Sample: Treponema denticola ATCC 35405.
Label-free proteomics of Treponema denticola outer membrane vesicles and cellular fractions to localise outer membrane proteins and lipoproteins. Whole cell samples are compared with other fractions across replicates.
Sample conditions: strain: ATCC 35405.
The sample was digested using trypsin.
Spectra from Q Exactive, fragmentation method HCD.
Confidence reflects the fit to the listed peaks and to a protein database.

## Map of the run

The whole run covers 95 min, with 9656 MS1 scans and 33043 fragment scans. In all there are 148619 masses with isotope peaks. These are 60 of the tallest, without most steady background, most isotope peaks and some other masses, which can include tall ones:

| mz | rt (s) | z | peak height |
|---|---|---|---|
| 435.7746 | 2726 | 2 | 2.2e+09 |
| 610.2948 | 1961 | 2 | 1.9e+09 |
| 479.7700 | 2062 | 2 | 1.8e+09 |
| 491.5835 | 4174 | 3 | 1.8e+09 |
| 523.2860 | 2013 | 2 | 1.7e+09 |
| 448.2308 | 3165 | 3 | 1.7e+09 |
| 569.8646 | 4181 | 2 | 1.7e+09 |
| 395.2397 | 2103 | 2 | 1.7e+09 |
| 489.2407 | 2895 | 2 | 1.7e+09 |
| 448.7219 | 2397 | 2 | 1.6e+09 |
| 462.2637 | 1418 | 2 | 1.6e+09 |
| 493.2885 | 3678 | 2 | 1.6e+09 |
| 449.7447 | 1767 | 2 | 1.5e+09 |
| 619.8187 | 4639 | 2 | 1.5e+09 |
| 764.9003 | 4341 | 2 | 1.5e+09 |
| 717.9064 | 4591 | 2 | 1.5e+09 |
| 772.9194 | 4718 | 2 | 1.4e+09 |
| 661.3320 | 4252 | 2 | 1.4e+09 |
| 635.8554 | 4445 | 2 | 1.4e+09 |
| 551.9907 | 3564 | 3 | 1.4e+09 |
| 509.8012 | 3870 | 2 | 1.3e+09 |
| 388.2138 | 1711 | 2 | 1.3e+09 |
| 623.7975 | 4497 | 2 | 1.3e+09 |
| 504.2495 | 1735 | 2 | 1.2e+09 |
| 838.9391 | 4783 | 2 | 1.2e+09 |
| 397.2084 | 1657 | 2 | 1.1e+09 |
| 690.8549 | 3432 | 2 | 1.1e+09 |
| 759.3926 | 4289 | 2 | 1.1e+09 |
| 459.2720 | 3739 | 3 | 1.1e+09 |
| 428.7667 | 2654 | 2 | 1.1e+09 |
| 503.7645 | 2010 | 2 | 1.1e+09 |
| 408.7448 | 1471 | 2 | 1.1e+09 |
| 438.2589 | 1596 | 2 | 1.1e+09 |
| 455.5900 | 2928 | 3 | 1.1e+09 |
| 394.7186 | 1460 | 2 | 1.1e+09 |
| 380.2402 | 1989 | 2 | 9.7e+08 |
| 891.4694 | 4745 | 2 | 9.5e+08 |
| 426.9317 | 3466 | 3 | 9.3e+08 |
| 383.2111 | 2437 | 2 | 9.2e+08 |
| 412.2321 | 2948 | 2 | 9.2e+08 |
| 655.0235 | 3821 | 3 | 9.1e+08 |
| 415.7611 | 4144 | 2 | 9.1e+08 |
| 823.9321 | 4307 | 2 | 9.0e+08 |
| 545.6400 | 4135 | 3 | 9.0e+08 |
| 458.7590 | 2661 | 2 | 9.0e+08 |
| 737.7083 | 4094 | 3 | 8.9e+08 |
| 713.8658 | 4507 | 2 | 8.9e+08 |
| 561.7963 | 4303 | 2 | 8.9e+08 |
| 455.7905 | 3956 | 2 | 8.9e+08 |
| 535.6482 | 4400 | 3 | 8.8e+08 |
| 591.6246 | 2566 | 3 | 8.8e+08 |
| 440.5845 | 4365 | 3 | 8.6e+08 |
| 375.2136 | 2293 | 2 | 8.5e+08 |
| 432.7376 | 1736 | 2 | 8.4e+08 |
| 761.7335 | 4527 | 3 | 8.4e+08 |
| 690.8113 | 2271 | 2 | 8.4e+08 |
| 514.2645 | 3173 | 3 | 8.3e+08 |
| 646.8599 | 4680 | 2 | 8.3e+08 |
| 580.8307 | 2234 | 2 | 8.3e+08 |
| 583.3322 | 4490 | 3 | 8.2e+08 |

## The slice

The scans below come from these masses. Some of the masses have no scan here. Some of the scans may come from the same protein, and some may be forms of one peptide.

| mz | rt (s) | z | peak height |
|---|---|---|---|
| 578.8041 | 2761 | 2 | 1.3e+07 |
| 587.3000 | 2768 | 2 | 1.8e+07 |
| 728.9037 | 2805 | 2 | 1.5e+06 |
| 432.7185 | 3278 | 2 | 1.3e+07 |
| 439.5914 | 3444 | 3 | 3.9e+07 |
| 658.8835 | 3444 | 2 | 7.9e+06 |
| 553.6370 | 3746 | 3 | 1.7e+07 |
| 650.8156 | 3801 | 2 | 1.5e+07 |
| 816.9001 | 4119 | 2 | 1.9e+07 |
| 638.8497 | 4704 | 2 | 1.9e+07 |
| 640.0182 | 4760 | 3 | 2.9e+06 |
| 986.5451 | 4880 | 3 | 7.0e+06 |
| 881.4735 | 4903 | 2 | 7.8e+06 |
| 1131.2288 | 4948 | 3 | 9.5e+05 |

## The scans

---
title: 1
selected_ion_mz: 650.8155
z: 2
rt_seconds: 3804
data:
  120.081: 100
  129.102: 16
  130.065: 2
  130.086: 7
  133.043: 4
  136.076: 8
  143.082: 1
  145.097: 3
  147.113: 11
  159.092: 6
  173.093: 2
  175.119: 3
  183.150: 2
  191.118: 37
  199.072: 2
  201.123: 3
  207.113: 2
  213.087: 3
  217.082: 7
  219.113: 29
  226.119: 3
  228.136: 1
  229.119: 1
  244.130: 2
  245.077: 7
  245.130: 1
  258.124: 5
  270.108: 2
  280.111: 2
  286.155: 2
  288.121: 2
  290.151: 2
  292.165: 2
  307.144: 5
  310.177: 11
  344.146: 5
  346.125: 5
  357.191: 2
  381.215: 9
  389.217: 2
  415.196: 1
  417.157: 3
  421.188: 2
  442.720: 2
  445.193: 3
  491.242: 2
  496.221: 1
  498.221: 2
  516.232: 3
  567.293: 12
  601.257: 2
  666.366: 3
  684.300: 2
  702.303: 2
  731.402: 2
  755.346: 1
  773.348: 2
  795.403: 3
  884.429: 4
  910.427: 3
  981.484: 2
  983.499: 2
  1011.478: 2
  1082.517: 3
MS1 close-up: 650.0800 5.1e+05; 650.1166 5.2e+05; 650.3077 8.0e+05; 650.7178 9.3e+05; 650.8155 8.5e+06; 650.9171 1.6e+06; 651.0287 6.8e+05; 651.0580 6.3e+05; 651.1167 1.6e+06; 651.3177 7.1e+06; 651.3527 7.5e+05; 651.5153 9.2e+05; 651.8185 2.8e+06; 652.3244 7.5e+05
Top candidate: FAATDEVWAYK
Est. probability: 99%
Source protein: Extracellular solute-binding lipoprotein, putative (TDE_1283, Q73N72)
Ion assignments:
mz,ion
120.081,imm F
129.102,y1-H2O
130.086,y1-NH3
136.076,imm Y
143.082,internal AA
145.097,internal AT-CO
147.113,y1
159.092,imm W
173.093,internal AT
191.118,a2
199.072,internal TD-H2O
201.123,internal EV-CO
217.082,internal TD
219.113,b2
226.119,internal AAT-H2O
229.119,internal EV
244.130,internal AAT
245.077,internal DE
258.124,internal WA
270.108,internal ATD-H2O
286.155,internal VW
288.121,internal ATD
290.151,b3
292.165,y2-H2O
310.177,y2
344.146,internal DEV
346.125,internal TDE
357.191,internal VWA
381.215,y3
415.196,internal EVW
421.188,internal WAY
445.193,internal TDEV
567.293,y4
666.366,y5
795.403,y6
910.427,y7
1011.478,y8
1082.517,y9

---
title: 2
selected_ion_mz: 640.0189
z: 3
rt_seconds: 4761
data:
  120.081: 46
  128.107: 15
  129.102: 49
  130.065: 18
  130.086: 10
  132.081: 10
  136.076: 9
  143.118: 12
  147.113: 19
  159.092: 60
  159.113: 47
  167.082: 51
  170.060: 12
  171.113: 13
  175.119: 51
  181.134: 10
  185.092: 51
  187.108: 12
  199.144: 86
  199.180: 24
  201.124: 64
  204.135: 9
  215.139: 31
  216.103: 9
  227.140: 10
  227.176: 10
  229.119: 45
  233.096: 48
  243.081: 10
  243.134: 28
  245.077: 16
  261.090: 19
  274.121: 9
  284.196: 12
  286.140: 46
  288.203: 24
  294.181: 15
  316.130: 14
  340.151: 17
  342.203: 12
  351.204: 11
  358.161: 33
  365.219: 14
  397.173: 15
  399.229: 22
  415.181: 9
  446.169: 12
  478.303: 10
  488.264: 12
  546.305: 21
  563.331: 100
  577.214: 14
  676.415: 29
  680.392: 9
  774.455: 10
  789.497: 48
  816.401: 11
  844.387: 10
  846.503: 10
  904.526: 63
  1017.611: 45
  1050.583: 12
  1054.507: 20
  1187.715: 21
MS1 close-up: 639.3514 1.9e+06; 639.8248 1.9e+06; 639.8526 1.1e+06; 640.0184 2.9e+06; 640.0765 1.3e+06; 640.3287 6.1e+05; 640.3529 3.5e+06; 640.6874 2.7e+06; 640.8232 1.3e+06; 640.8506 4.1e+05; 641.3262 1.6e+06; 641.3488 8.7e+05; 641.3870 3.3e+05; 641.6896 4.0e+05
Top candidate: EMLEDLGLIDLLPYKR
Est. probability: 99%
Source protein: Extracellular solute-binding lipoprotein, putative (TDE_1283, Q73N72)
Ion assignments:
mz,ion
136.076,imm Y
175.119,y1
233.096,a2
243.081,b2-H2O
261.090,b2
284.196,internal LGL
286.140,internal DLG
340.151,internal LED-H2O
342.203,internal LID
358.161,internal LED
415.181,internal EDLG
546.305,y4-NH3
563.331,y4
676.415,y5
789.497,y6
904.526,y7
1017.611,y8
1187.715,y10

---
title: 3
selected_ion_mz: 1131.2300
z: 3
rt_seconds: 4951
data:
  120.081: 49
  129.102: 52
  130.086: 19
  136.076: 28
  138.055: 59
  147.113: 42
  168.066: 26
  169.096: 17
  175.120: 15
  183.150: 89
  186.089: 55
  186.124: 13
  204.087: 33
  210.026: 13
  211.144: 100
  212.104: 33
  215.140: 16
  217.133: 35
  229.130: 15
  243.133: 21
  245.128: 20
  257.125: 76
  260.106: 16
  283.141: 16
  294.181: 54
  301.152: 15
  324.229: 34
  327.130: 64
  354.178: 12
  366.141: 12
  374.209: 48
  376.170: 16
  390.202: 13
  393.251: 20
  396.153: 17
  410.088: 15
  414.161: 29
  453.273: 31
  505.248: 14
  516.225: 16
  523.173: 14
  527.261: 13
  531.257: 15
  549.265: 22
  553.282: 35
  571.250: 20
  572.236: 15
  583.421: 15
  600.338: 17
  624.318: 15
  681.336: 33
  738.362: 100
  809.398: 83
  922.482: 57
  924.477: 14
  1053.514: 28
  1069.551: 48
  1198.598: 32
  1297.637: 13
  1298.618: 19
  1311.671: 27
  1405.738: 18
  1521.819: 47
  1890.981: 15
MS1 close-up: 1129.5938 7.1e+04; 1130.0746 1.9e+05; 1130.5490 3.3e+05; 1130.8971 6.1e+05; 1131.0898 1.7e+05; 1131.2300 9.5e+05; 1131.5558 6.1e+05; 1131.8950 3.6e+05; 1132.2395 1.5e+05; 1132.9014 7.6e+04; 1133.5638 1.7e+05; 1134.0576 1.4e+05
Top candidate: GKDFTPIYMPFPNDSSAPLLEFLAGGAC[Carbamidomethyl]VFK as its M+2 isotope
Est. probability: 98%
Source protein: Extracellular solute-binding lipoprotein, putative (TDE_1283, Q73N72)
Ion assignments:
mz,ion
120.081,imm F
129.102,y1-H2O
130.086,y1-NH3
136.076,imm Y
147.113,y1
169.096,b2-NH3
183.150,internal PI-CO
186.089,internal AGG
186.124,b2
211.144,internal PI
212.104,internal PN
215.140,internal LE-CO
217.133,internal PF-CO
243.133,internal LE
245.128,internal PF
257.125,internal AGGA
260.106,internal C[Carbamidomethyl]V
283.141,b3-H2O
294.181,y2
301.152,b3
324.229,internal PLL
327.130,internal PND
374.209,internal PIY
376.170,internal MPF
390.202,internal LEF
393.251,y3
414.161,internal PNDS
453.273,internal PLLE
505.248,internal PIYM
527.261,b9 2+
531.257,b5-H2O
549.265,b5
553.282,y4
571.250,internal PFPND
572.236,internal PNDSSA
600.338,internal PLLEF
624.318,y5
681.336,y6
738.362,y7
809.398,y8
1053.514,b9
1069.551,y10
1198.598,y11
1297.637,b11
1311.671,y12
1521.819,y14

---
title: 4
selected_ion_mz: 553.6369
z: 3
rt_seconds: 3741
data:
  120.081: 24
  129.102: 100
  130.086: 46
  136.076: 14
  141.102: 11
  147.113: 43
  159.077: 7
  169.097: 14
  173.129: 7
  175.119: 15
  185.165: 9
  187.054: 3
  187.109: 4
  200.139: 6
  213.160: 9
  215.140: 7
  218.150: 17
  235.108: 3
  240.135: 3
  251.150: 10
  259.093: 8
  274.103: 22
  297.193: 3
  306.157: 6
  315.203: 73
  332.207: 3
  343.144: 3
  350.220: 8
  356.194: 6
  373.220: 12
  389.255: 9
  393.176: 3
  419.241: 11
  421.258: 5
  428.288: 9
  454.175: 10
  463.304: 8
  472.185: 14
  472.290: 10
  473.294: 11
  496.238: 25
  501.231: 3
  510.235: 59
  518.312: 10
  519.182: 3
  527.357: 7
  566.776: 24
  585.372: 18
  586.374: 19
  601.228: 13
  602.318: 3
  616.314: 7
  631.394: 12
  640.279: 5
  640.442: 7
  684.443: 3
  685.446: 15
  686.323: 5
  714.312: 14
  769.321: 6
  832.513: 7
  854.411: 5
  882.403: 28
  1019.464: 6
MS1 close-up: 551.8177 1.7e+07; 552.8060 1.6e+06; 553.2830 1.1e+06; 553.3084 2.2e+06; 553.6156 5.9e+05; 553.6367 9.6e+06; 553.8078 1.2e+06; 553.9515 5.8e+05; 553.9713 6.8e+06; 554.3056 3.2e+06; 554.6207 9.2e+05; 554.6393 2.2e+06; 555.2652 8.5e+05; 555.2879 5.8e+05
Top candidate: C[Pyro-carbamidomethyl]AKEELPAHLVIPAK
Est. probability: 70%
Source protein: Surface antigen BspA, putative (TDE_2258, Q73KG0), if the peptide is right
Ion assignments:
mz,ion
129.102,y1-H2O
130.086,y1-NH3
141.102,internal PA-CO
147.113,y1
169.097,internal PA
185.165,internal LV-CO
187.054,a2
200.139,y2-H2O
213.160,internal LV
218.150,y2
251.150,internal HL
259.093,internal EE
297.193,y3-H2O
306.157,internal PAH
315.203,y3
343.144,b3
350.220,internal HLV
389.255,y7 2+
419.241,internal LPAH
421.258,internal AHLV
428.288,y4
454.175,b4-H2O
463.304,internal HLVI
472.185,b4
473.294,y9 2+
501.231,b9-H2O 2+
510.235,b9 2+
518.312,internal PAHLV
527.357,y5
566.776,b10 2+
601.228,b5
616.314,b11 2+
631.394,internal PAHLVI
640.442,y6
686.323,a6
714.312,b6
854.411,a8
882.403,b8
1019.464,b9

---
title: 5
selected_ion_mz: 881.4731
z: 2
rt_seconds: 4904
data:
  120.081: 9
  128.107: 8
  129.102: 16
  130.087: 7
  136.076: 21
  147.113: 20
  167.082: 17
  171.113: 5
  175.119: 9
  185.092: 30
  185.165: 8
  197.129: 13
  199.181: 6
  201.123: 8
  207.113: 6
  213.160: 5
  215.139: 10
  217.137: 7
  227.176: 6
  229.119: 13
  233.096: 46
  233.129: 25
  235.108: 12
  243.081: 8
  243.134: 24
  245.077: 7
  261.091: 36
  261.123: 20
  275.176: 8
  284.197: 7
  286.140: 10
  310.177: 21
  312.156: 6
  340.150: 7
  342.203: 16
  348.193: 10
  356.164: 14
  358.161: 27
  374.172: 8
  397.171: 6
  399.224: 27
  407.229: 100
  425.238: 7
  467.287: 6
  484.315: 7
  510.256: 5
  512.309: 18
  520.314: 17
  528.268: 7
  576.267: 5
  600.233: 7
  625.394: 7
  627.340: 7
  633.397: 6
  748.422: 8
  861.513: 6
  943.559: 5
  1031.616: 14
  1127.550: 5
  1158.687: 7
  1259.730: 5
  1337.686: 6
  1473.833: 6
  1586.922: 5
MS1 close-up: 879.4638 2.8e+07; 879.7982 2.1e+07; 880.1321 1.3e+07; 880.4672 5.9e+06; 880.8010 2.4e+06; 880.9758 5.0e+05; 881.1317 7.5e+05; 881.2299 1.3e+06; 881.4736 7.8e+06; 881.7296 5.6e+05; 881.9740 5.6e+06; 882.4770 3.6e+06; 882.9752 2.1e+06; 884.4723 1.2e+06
Against scan 2, the neutral mass is about 156.10 Da lighter. The peaks in common include scan 2's b2. Moved by the same mass: scan 2's y4 to 407.229 (y3 here), y5 to 520.314 (y4 here), y6 to 633.397 (y5 here), y7 to 748.422 (y6 here), y8 to 861.513 (y7 here).
Top candidate: EMLEDLGLIDLLPYK
Est. probability: 99%
Source protein: Extracellular solute-binding lipoprotein, putative (TDE_1283, Q73N72)
Ion assignments:
mz,ion
129.102,y1-H2O
130.087,y1-NH3
136.076,imm Y
147.113,y1
171.113,internal LG
199.181,internal LI-CO
201.123,internal DL-CO
215.139,internal LE-CO
227.176,internal LI
229.119,internal DL
233.096,a2
233.129,internal PY-CO
243.081,b2-H2O
243.134,internal LE
245.077,internal ED
261.091,b2
261.123,internal PY
284.197,internal LGL
286.140,internal DLG
310.177,y2
340.150,internal LED-H2O
342.203,internal LID
356.164,b3-H2O
358.161,internal LED
374.172,b3
399.224,internal DLGL
407.229,y3
520.314,y4
600.233,b5-H2O
633.397,y5
748.422,y6
861.513,y7
1031.616,y9
1259.730,y11

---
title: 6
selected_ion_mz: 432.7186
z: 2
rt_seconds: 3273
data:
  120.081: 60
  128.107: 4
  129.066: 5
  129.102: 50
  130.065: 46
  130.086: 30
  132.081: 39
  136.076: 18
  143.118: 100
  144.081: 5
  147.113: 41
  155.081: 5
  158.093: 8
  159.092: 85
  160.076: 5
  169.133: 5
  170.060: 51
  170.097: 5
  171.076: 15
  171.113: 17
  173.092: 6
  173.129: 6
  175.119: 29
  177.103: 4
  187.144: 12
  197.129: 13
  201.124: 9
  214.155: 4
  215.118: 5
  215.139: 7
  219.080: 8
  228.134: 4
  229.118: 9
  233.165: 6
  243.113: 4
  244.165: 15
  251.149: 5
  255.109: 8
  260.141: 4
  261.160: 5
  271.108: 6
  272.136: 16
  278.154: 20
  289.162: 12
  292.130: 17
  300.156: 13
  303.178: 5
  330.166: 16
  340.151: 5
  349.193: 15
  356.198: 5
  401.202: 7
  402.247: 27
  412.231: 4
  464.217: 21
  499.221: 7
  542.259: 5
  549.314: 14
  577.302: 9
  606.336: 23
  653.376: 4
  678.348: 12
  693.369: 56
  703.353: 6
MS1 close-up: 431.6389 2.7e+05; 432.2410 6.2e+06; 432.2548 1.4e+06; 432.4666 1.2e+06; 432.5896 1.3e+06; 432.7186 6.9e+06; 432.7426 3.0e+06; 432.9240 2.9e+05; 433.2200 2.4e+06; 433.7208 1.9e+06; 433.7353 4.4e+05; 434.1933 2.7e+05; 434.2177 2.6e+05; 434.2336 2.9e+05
Top candidate: WTIDAMK
Est. probability: 99%
Source protein: Extracellular solute-binding lipoprotein, putative (TDE_1283, Q73N72)
Ion assignments:
mz,ion
129.102,y1-H2O
130.086,y1-NH3
147.113,y1
159.092,imm W
260.141,a2
278.154,y2
300.156,internal IDA
330.166,internal TID
349.193,y3
401.202,internal TIDA
464.217,y4
577.302,y5
678.348,y6
Further peaks fit a co-eluting peptide: GLSGFLNR (2+), giving b2 171.113, y1 175.119, y2 289.162, y3 402.247, y4 549.314, y5 606.336, y6 693.369

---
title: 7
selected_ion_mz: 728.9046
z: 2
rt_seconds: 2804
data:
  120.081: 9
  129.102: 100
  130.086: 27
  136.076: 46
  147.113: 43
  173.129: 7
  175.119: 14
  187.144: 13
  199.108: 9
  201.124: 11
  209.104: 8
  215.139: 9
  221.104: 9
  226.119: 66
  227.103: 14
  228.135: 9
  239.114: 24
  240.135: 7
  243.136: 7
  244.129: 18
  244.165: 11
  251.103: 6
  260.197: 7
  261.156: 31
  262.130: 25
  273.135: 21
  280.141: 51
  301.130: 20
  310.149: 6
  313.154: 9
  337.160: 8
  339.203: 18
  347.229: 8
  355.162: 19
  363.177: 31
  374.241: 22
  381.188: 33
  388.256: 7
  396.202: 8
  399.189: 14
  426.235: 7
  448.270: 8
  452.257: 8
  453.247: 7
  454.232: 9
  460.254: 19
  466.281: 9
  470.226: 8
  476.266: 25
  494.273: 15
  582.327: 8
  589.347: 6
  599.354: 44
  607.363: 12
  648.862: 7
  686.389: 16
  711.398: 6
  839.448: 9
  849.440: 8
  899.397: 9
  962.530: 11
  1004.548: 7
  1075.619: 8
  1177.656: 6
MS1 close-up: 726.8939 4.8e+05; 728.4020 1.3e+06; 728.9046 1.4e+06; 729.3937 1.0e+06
Top candidate: AAHTILYSPQLNK as its M+1 isotope
Est. probability: 99%
Source protein: Extracellular solute-binding lipoprotein, putative (TDE_1283, Q73N72)
Ion assignments:
mz,ion
129.102,y1-H2O
130.086,y1-NH3
136.076,imm Y
147.113,y1
187.144,internal TI-CO
209.104,internal AH
215.139,internal TI
221.104,internal HT-H2O
226.119,internal PQ
228.135,internal LN
239.114,internal HT
244.129,y2-NH3
251.103,internal YS
261.156,y2
262.130,b3-H2O
280.141,b3
310.149,internal AHT
313.154,internal SPQ
339.203,internal PQL
363.177,b4-H2O
374.241,y3
381.188,b4
426.235,internal SPQL
453.247,internal PQLN
466.281,a5
476.266,b5-H2O
494.273,b5
582.327,y5-NH3
589.347,b6-H2O
599.354,y5
607.363,b6
686.389,y6
839.448,b8-H2O
849.440,y7
962.530,y8
1075.619,y9

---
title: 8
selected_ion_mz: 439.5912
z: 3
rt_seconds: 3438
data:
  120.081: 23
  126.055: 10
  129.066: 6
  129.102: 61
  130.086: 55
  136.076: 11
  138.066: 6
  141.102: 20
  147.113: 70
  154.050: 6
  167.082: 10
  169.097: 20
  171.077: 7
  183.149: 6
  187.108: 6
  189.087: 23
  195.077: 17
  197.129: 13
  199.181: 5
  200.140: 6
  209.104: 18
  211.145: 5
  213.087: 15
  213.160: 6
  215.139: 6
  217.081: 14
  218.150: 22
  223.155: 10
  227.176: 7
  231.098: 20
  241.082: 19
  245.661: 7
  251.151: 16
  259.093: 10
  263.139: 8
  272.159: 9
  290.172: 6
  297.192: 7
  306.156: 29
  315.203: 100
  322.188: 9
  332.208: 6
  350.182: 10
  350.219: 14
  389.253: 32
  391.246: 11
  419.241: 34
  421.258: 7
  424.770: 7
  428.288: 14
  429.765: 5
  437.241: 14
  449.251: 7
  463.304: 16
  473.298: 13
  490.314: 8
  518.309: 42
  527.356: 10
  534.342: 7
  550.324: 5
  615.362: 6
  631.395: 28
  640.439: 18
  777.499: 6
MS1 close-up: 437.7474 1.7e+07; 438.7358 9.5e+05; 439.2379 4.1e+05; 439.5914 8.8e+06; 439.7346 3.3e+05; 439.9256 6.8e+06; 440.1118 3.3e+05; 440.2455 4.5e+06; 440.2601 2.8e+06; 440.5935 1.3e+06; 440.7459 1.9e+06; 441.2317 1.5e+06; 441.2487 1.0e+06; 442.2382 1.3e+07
Top candidate: EELPAHLVIPAK
Est. probability: 99%
Source protein: Surface antigen BspA, putative (TDE_2258, Q73KG0)
Ion assignments:
mz,ion
129.102,y1-H2O
130.086,y1-NH3
147.113,y1
200.140,y2-H2O
218.150,y2
231.098,a2
241.082,b2-H2O
259.093,b2
297.192,y3-H2O
306.156,internal PAH
315.203,y3
322.188,internal AHL
350.219,internal HLV
389.253,y7 2+
419.241,internal LPAH
421.258,internal AHLV
424.770,y8 2+
428.288,y4
463.304,internal HLVI
473.298,y9 2+
518.309,internal PAHLV
527.356,y5
631.395,internal PAHLVI
640.439,y6
777.499,y7

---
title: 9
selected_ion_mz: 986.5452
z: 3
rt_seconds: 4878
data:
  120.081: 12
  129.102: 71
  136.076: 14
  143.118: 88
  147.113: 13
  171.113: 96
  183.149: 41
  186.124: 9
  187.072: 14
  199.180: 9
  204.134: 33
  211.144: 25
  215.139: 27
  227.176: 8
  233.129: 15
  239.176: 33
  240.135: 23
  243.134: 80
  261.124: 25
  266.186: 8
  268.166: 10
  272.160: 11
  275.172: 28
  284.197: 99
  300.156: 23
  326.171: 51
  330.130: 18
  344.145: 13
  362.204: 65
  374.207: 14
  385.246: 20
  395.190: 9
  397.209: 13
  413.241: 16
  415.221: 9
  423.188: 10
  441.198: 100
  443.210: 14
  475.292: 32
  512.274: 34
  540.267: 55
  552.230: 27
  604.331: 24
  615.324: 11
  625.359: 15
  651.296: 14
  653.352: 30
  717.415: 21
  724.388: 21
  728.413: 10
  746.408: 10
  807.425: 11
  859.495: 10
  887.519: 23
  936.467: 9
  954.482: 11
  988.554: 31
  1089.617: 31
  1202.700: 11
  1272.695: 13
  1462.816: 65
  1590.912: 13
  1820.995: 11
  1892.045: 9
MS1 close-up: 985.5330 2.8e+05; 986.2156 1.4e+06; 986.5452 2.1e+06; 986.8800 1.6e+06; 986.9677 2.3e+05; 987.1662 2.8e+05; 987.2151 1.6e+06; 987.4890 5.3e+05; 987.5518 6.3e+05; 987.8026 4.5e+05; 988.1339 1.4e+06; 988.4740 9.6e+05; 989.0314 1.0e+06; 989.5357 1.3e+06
Top candidate: GLLEPLDDVLATEKPYITTGLLEISAGK as its M+1 isotope
Est. probability: 99%
Source protein: Extracellular solute-binding lipoprotein, putative (TDE_1283, Q73N72)
Ion assignments:
mz,ion
129.102,y1-H2O
136.076,imm Y
143.118,a2
147.113,y1
171.113,b2
183.149,internal PL-CO
186.124,y2-H2O
199.180,internal LL-CO
204.134,y2
211.144,internal PL
215.139,internal IT
227.176,internal LL
233.129,internal PY-CO
243.134,internal LE
261.124,internal PY
266.186,b3-H2O
272.160,internal TGL
275.172,y3
284.197,b3
326.171,internal PLD
330.130,internal DDV
344.145,internal LDD
362.204,y4
374.207,internal PYI
385.246,a4
413.241,b4
415.221,internal LATE
441.198,internal PLDD
475.292,y5
540.267,internal PLDDV
604.331,y6
653.352,internal PLDDVL
717.415,y7
887.519,y9
1089.617,y11
1202.700,y12
1272.695,y24 2+
1462.816,y14
1590.912,y15
1820.995,y17
1892.045,y18

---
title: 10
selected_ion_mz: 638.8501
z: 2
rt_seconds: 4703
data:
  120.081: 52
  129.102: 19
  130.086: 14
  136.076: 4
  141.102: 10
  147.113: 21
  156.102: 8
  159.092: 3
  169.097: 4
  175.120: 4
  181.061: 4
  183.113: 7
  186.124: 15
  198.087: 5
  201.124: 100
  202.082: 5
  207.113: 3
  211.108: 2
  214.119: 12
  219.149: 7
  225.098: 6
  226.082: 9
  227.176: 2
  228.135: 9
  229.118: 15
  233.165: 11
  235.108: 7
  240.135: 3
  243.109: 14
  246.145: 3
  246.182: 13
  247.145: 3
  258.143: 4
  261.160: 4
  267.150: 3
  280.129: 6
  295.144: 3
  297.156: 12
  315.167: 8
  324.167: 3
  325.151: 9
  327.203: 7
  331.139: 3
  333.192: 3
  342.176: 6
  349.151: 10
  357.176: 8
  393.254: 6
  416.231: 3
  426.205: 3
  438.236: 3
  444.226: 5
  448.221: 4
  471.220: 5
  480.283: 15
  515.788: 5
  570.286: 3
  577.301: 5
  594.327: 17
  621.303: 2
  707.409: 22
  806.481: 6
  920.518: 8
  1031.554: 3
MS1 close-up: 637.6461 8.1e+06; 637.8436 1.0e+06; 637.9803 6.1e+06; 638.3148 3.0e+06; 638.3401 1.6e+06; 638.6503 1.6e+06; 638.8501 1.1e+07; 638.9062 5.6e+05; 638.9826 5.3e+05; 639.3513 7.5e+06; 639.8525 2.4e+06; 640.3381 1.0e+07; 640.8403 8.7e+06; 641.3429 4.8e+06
Top candidate: DIQNVLNSFVK
Est. probability: 99%
Source protein: Extracellular solute-binding lipoprotein, putative (TDE_1283, Q73N72)
Ion assignments:
mz,ion
120.081,imm F
129.102,y1-H2O
130.086,y1-NH3
147.113,y1
186.124,internal NV-CO
201.124,a2
202.082,internal NS
207.113,internal SF-CO
211.108,b2-H2O
214.119,internal NV
219.149,internal FV-CO
228.135,internal LN
229.118,b2
235.108,internal SF
243.109,internal QN
246.182,y2
247.145,internal FV
297.156,internal LNS-H2O
315.167,internal LNS
327.203,internal NVL
331.139,internal NSF-H2O
342.176,internal QNV
349.151,internal NSF
357.176,b3
393.254,y3
448.221,internal NSFV
471.220,b4
480.283,y4
515.788,y9-H2O 2+
570.286,b5
577.301,y5-NH3
594.327,y5
707.409,y6
806.481,y7
920.518,y8
1031.554,y9-NH3

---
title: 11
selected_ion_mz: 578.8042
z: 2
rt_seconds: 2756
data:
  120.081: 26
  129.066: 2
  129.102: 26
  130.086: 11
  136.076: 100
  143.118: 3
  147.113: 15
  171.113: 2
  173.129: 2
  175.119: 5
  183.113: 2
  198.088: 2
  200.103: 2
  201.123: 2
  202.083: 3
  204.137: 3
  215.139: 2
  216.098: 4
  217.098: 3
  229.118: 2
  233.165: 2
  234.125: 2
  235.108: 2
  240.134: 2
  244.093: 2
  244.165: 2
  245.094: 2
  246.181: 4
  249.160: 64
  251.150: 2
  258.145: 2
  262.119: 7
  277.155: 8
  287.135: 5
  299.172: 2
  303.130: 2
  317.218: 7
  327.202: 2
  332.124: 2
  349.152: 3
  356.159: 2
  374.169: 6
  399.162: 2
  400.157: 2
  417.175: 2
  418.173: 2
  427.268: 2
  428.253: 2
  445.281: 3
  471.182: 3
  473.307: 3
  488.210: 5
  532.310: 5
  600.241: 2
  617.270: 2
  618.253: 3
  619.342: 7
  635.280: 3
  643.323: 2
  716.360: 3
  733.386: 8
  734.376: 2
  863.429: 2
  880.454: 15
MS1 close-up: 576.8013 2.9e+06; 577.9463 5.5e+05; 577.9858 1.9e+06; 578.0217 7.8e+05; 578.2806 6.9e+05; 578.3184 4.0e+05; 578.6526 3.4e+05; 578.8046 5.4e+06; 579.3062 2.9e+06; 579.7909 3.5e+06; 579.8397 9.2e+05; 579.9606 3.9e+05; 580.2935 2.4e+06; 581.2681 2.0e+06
Top candidate: YIFNSSQAVK
Est. probability: 99%
Source protein: Extracellular solute-binding lipoprotein, putative (TDE_1283, Q73N72)
Ion assignments:
mz,ion
120.081,imm F
129.102,y1-H2O
130.086,y1-NH3
136.076,imm Y
143.118,internal AV-CO
147.113,y1
171.113,internal AV
198.088,internal SQ-H2O
200.103,internal QA
202.083,internal NS
216.098,internal SQ
234.125,internal FN-CO
246.181,y2
249.160,a2
258.145,y5-NH3 2+
262.119,internal FN
277.155,b2
287.135,internal SQA
299.172,internal QAV
303.130,internal SSQ
317.218,y3
349.152,internal FNS
374.169,internal SSQA
417.175,internal NSSQ
427.268,y4-H2O
428.253,y4-NH3
445.281,y4
532.310,y5
619.342,y6
716.360,y7-NH3
733.386,y7
863.429,y8-NH3
880.454,y8

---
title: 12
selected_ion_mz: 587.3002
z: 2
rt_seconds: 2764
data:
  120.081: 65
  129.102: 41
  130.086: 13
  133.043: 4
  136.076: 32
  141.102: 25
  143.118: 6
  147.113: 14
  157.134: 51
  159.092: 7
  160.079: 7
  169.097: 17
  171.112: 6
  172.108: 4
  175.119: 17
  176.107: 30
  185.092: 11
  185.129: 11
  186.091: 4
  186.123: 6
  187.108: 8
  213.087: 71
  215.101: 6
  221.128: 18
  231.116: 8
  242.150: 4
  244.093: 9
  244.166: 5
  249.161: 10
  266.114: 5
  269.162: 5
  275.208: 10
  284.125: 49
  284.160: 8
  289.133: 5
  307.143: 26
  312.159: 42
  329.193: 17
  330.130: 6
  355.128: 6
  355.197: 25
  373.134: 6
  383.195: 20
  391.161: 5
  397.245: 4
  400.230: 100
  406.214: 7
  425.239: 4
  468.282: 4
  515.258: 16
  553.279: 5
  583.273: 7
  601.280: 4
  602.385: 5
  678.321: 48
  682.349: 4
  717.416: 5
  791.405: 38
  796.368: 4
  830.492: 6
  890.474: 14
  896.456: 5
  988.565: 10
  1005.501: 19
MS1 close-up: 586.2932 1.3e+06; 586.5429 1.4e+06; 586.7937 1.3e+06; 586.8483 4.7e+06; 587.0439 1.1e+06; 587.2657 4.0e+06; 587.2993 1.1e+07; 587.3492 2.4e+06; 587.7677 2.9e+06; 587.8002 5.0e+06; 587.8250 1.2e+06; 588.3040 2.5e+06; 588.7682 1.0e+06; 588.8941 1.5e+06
Top candidate: APDVIYDAPGR
Est. probability: 99%
Source protein: Extracellular solute-binding lipoprotein, putative (TDE_1283, Q73N72)
Ion assignments:
mz,ion
136.076,imm Y
141.102,a2
169.097,b2
175.119,y1
266.114,b3-H2O
284.125,b3
329.193,y3
355.197,a4
383.195,b4
400.230,y4
425.239,internal PDVI
515.258,y5
678.321,y6
791.405,y7
890.474,y8
1005.501,y9

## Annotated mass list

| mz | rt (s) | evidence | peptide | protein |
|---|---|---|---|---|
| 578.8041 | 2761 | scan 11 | YIFNSSQAVK | Extracellular solute-binding lipoprotein, putative (Q73N72) |
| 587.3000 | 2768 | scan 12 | APDVIYDAPGR | Extracellular solute-binding lipoprotein, putative (Q73N72) |
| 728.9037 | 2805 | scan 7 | AAHTILYSPQLNK as its M+1 isotope | Extracellular solute-binding lipoprotein, putative (Q73N72) |
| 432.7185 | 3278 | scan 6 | WTIDAMK | Extracellular solute-binding lipoprotein, putative (Q73N72) |
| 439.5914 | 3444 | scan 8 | EELPAHLVIPAK | Surface antigen BspA, putative (Q73KG0) |
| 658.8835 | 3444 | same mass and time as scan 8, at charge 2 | EELPAHLVIPAK | Surface antigen BspA, putative (Q73KG0) |
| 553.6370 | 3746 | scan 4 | C[Pyro-carbamidomethyl]AKEELPAHLVIPAK (uncertain) | Surface antigen BspA, putative (Q73KG0), if the peptide is right |
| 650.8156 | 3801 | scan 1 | FAATDEVWAYK | Extracellular solute-binding lipoprotein, putative (Q73N72) |
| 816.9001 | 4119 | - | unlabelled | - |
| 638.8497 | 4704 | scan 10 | DIQNVLNSFVK | Extracellular solute-binding lipoprotein, putative (Q73N72) |
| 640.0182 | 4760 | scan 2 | EMLEDLGLIDLLPYKR | Extracellular solute-binding lipoprotein, putative (Q73N72) |
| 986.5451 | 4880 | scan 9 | GLLEPLDDVLATEKPYITTGLLEISAGK as its M+1 isotope | Extracellular solute-binding lipoprotein, putative (Q73N72) |
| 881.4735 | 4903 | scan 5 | EMLEDLGLIDLLPYK | Extracellular solute-binding lipoprotein, putative (Q73N72) |
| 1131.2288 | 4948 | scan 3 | GKDFTPIYMPFPNDSSAPLLEFLAGGAC[Carbamidomethyl]VFK as its M+2 isotope | Extracellular solute-binding lipoprotein, putative (Q73N72) |

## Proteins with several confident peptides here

- Scans 1, 2, 3, 5, 6, 7, 9, 10, 11 and 12: 10 peptides of Extracellular solute-binding lipoprotein, putative (TDE_1283, Q73N72). These scans cover residues 92-102, 110-137, 158-173, 235-244, 248-254, 278-290, 300-330, 346-356 and 418-428 of its 436 residues.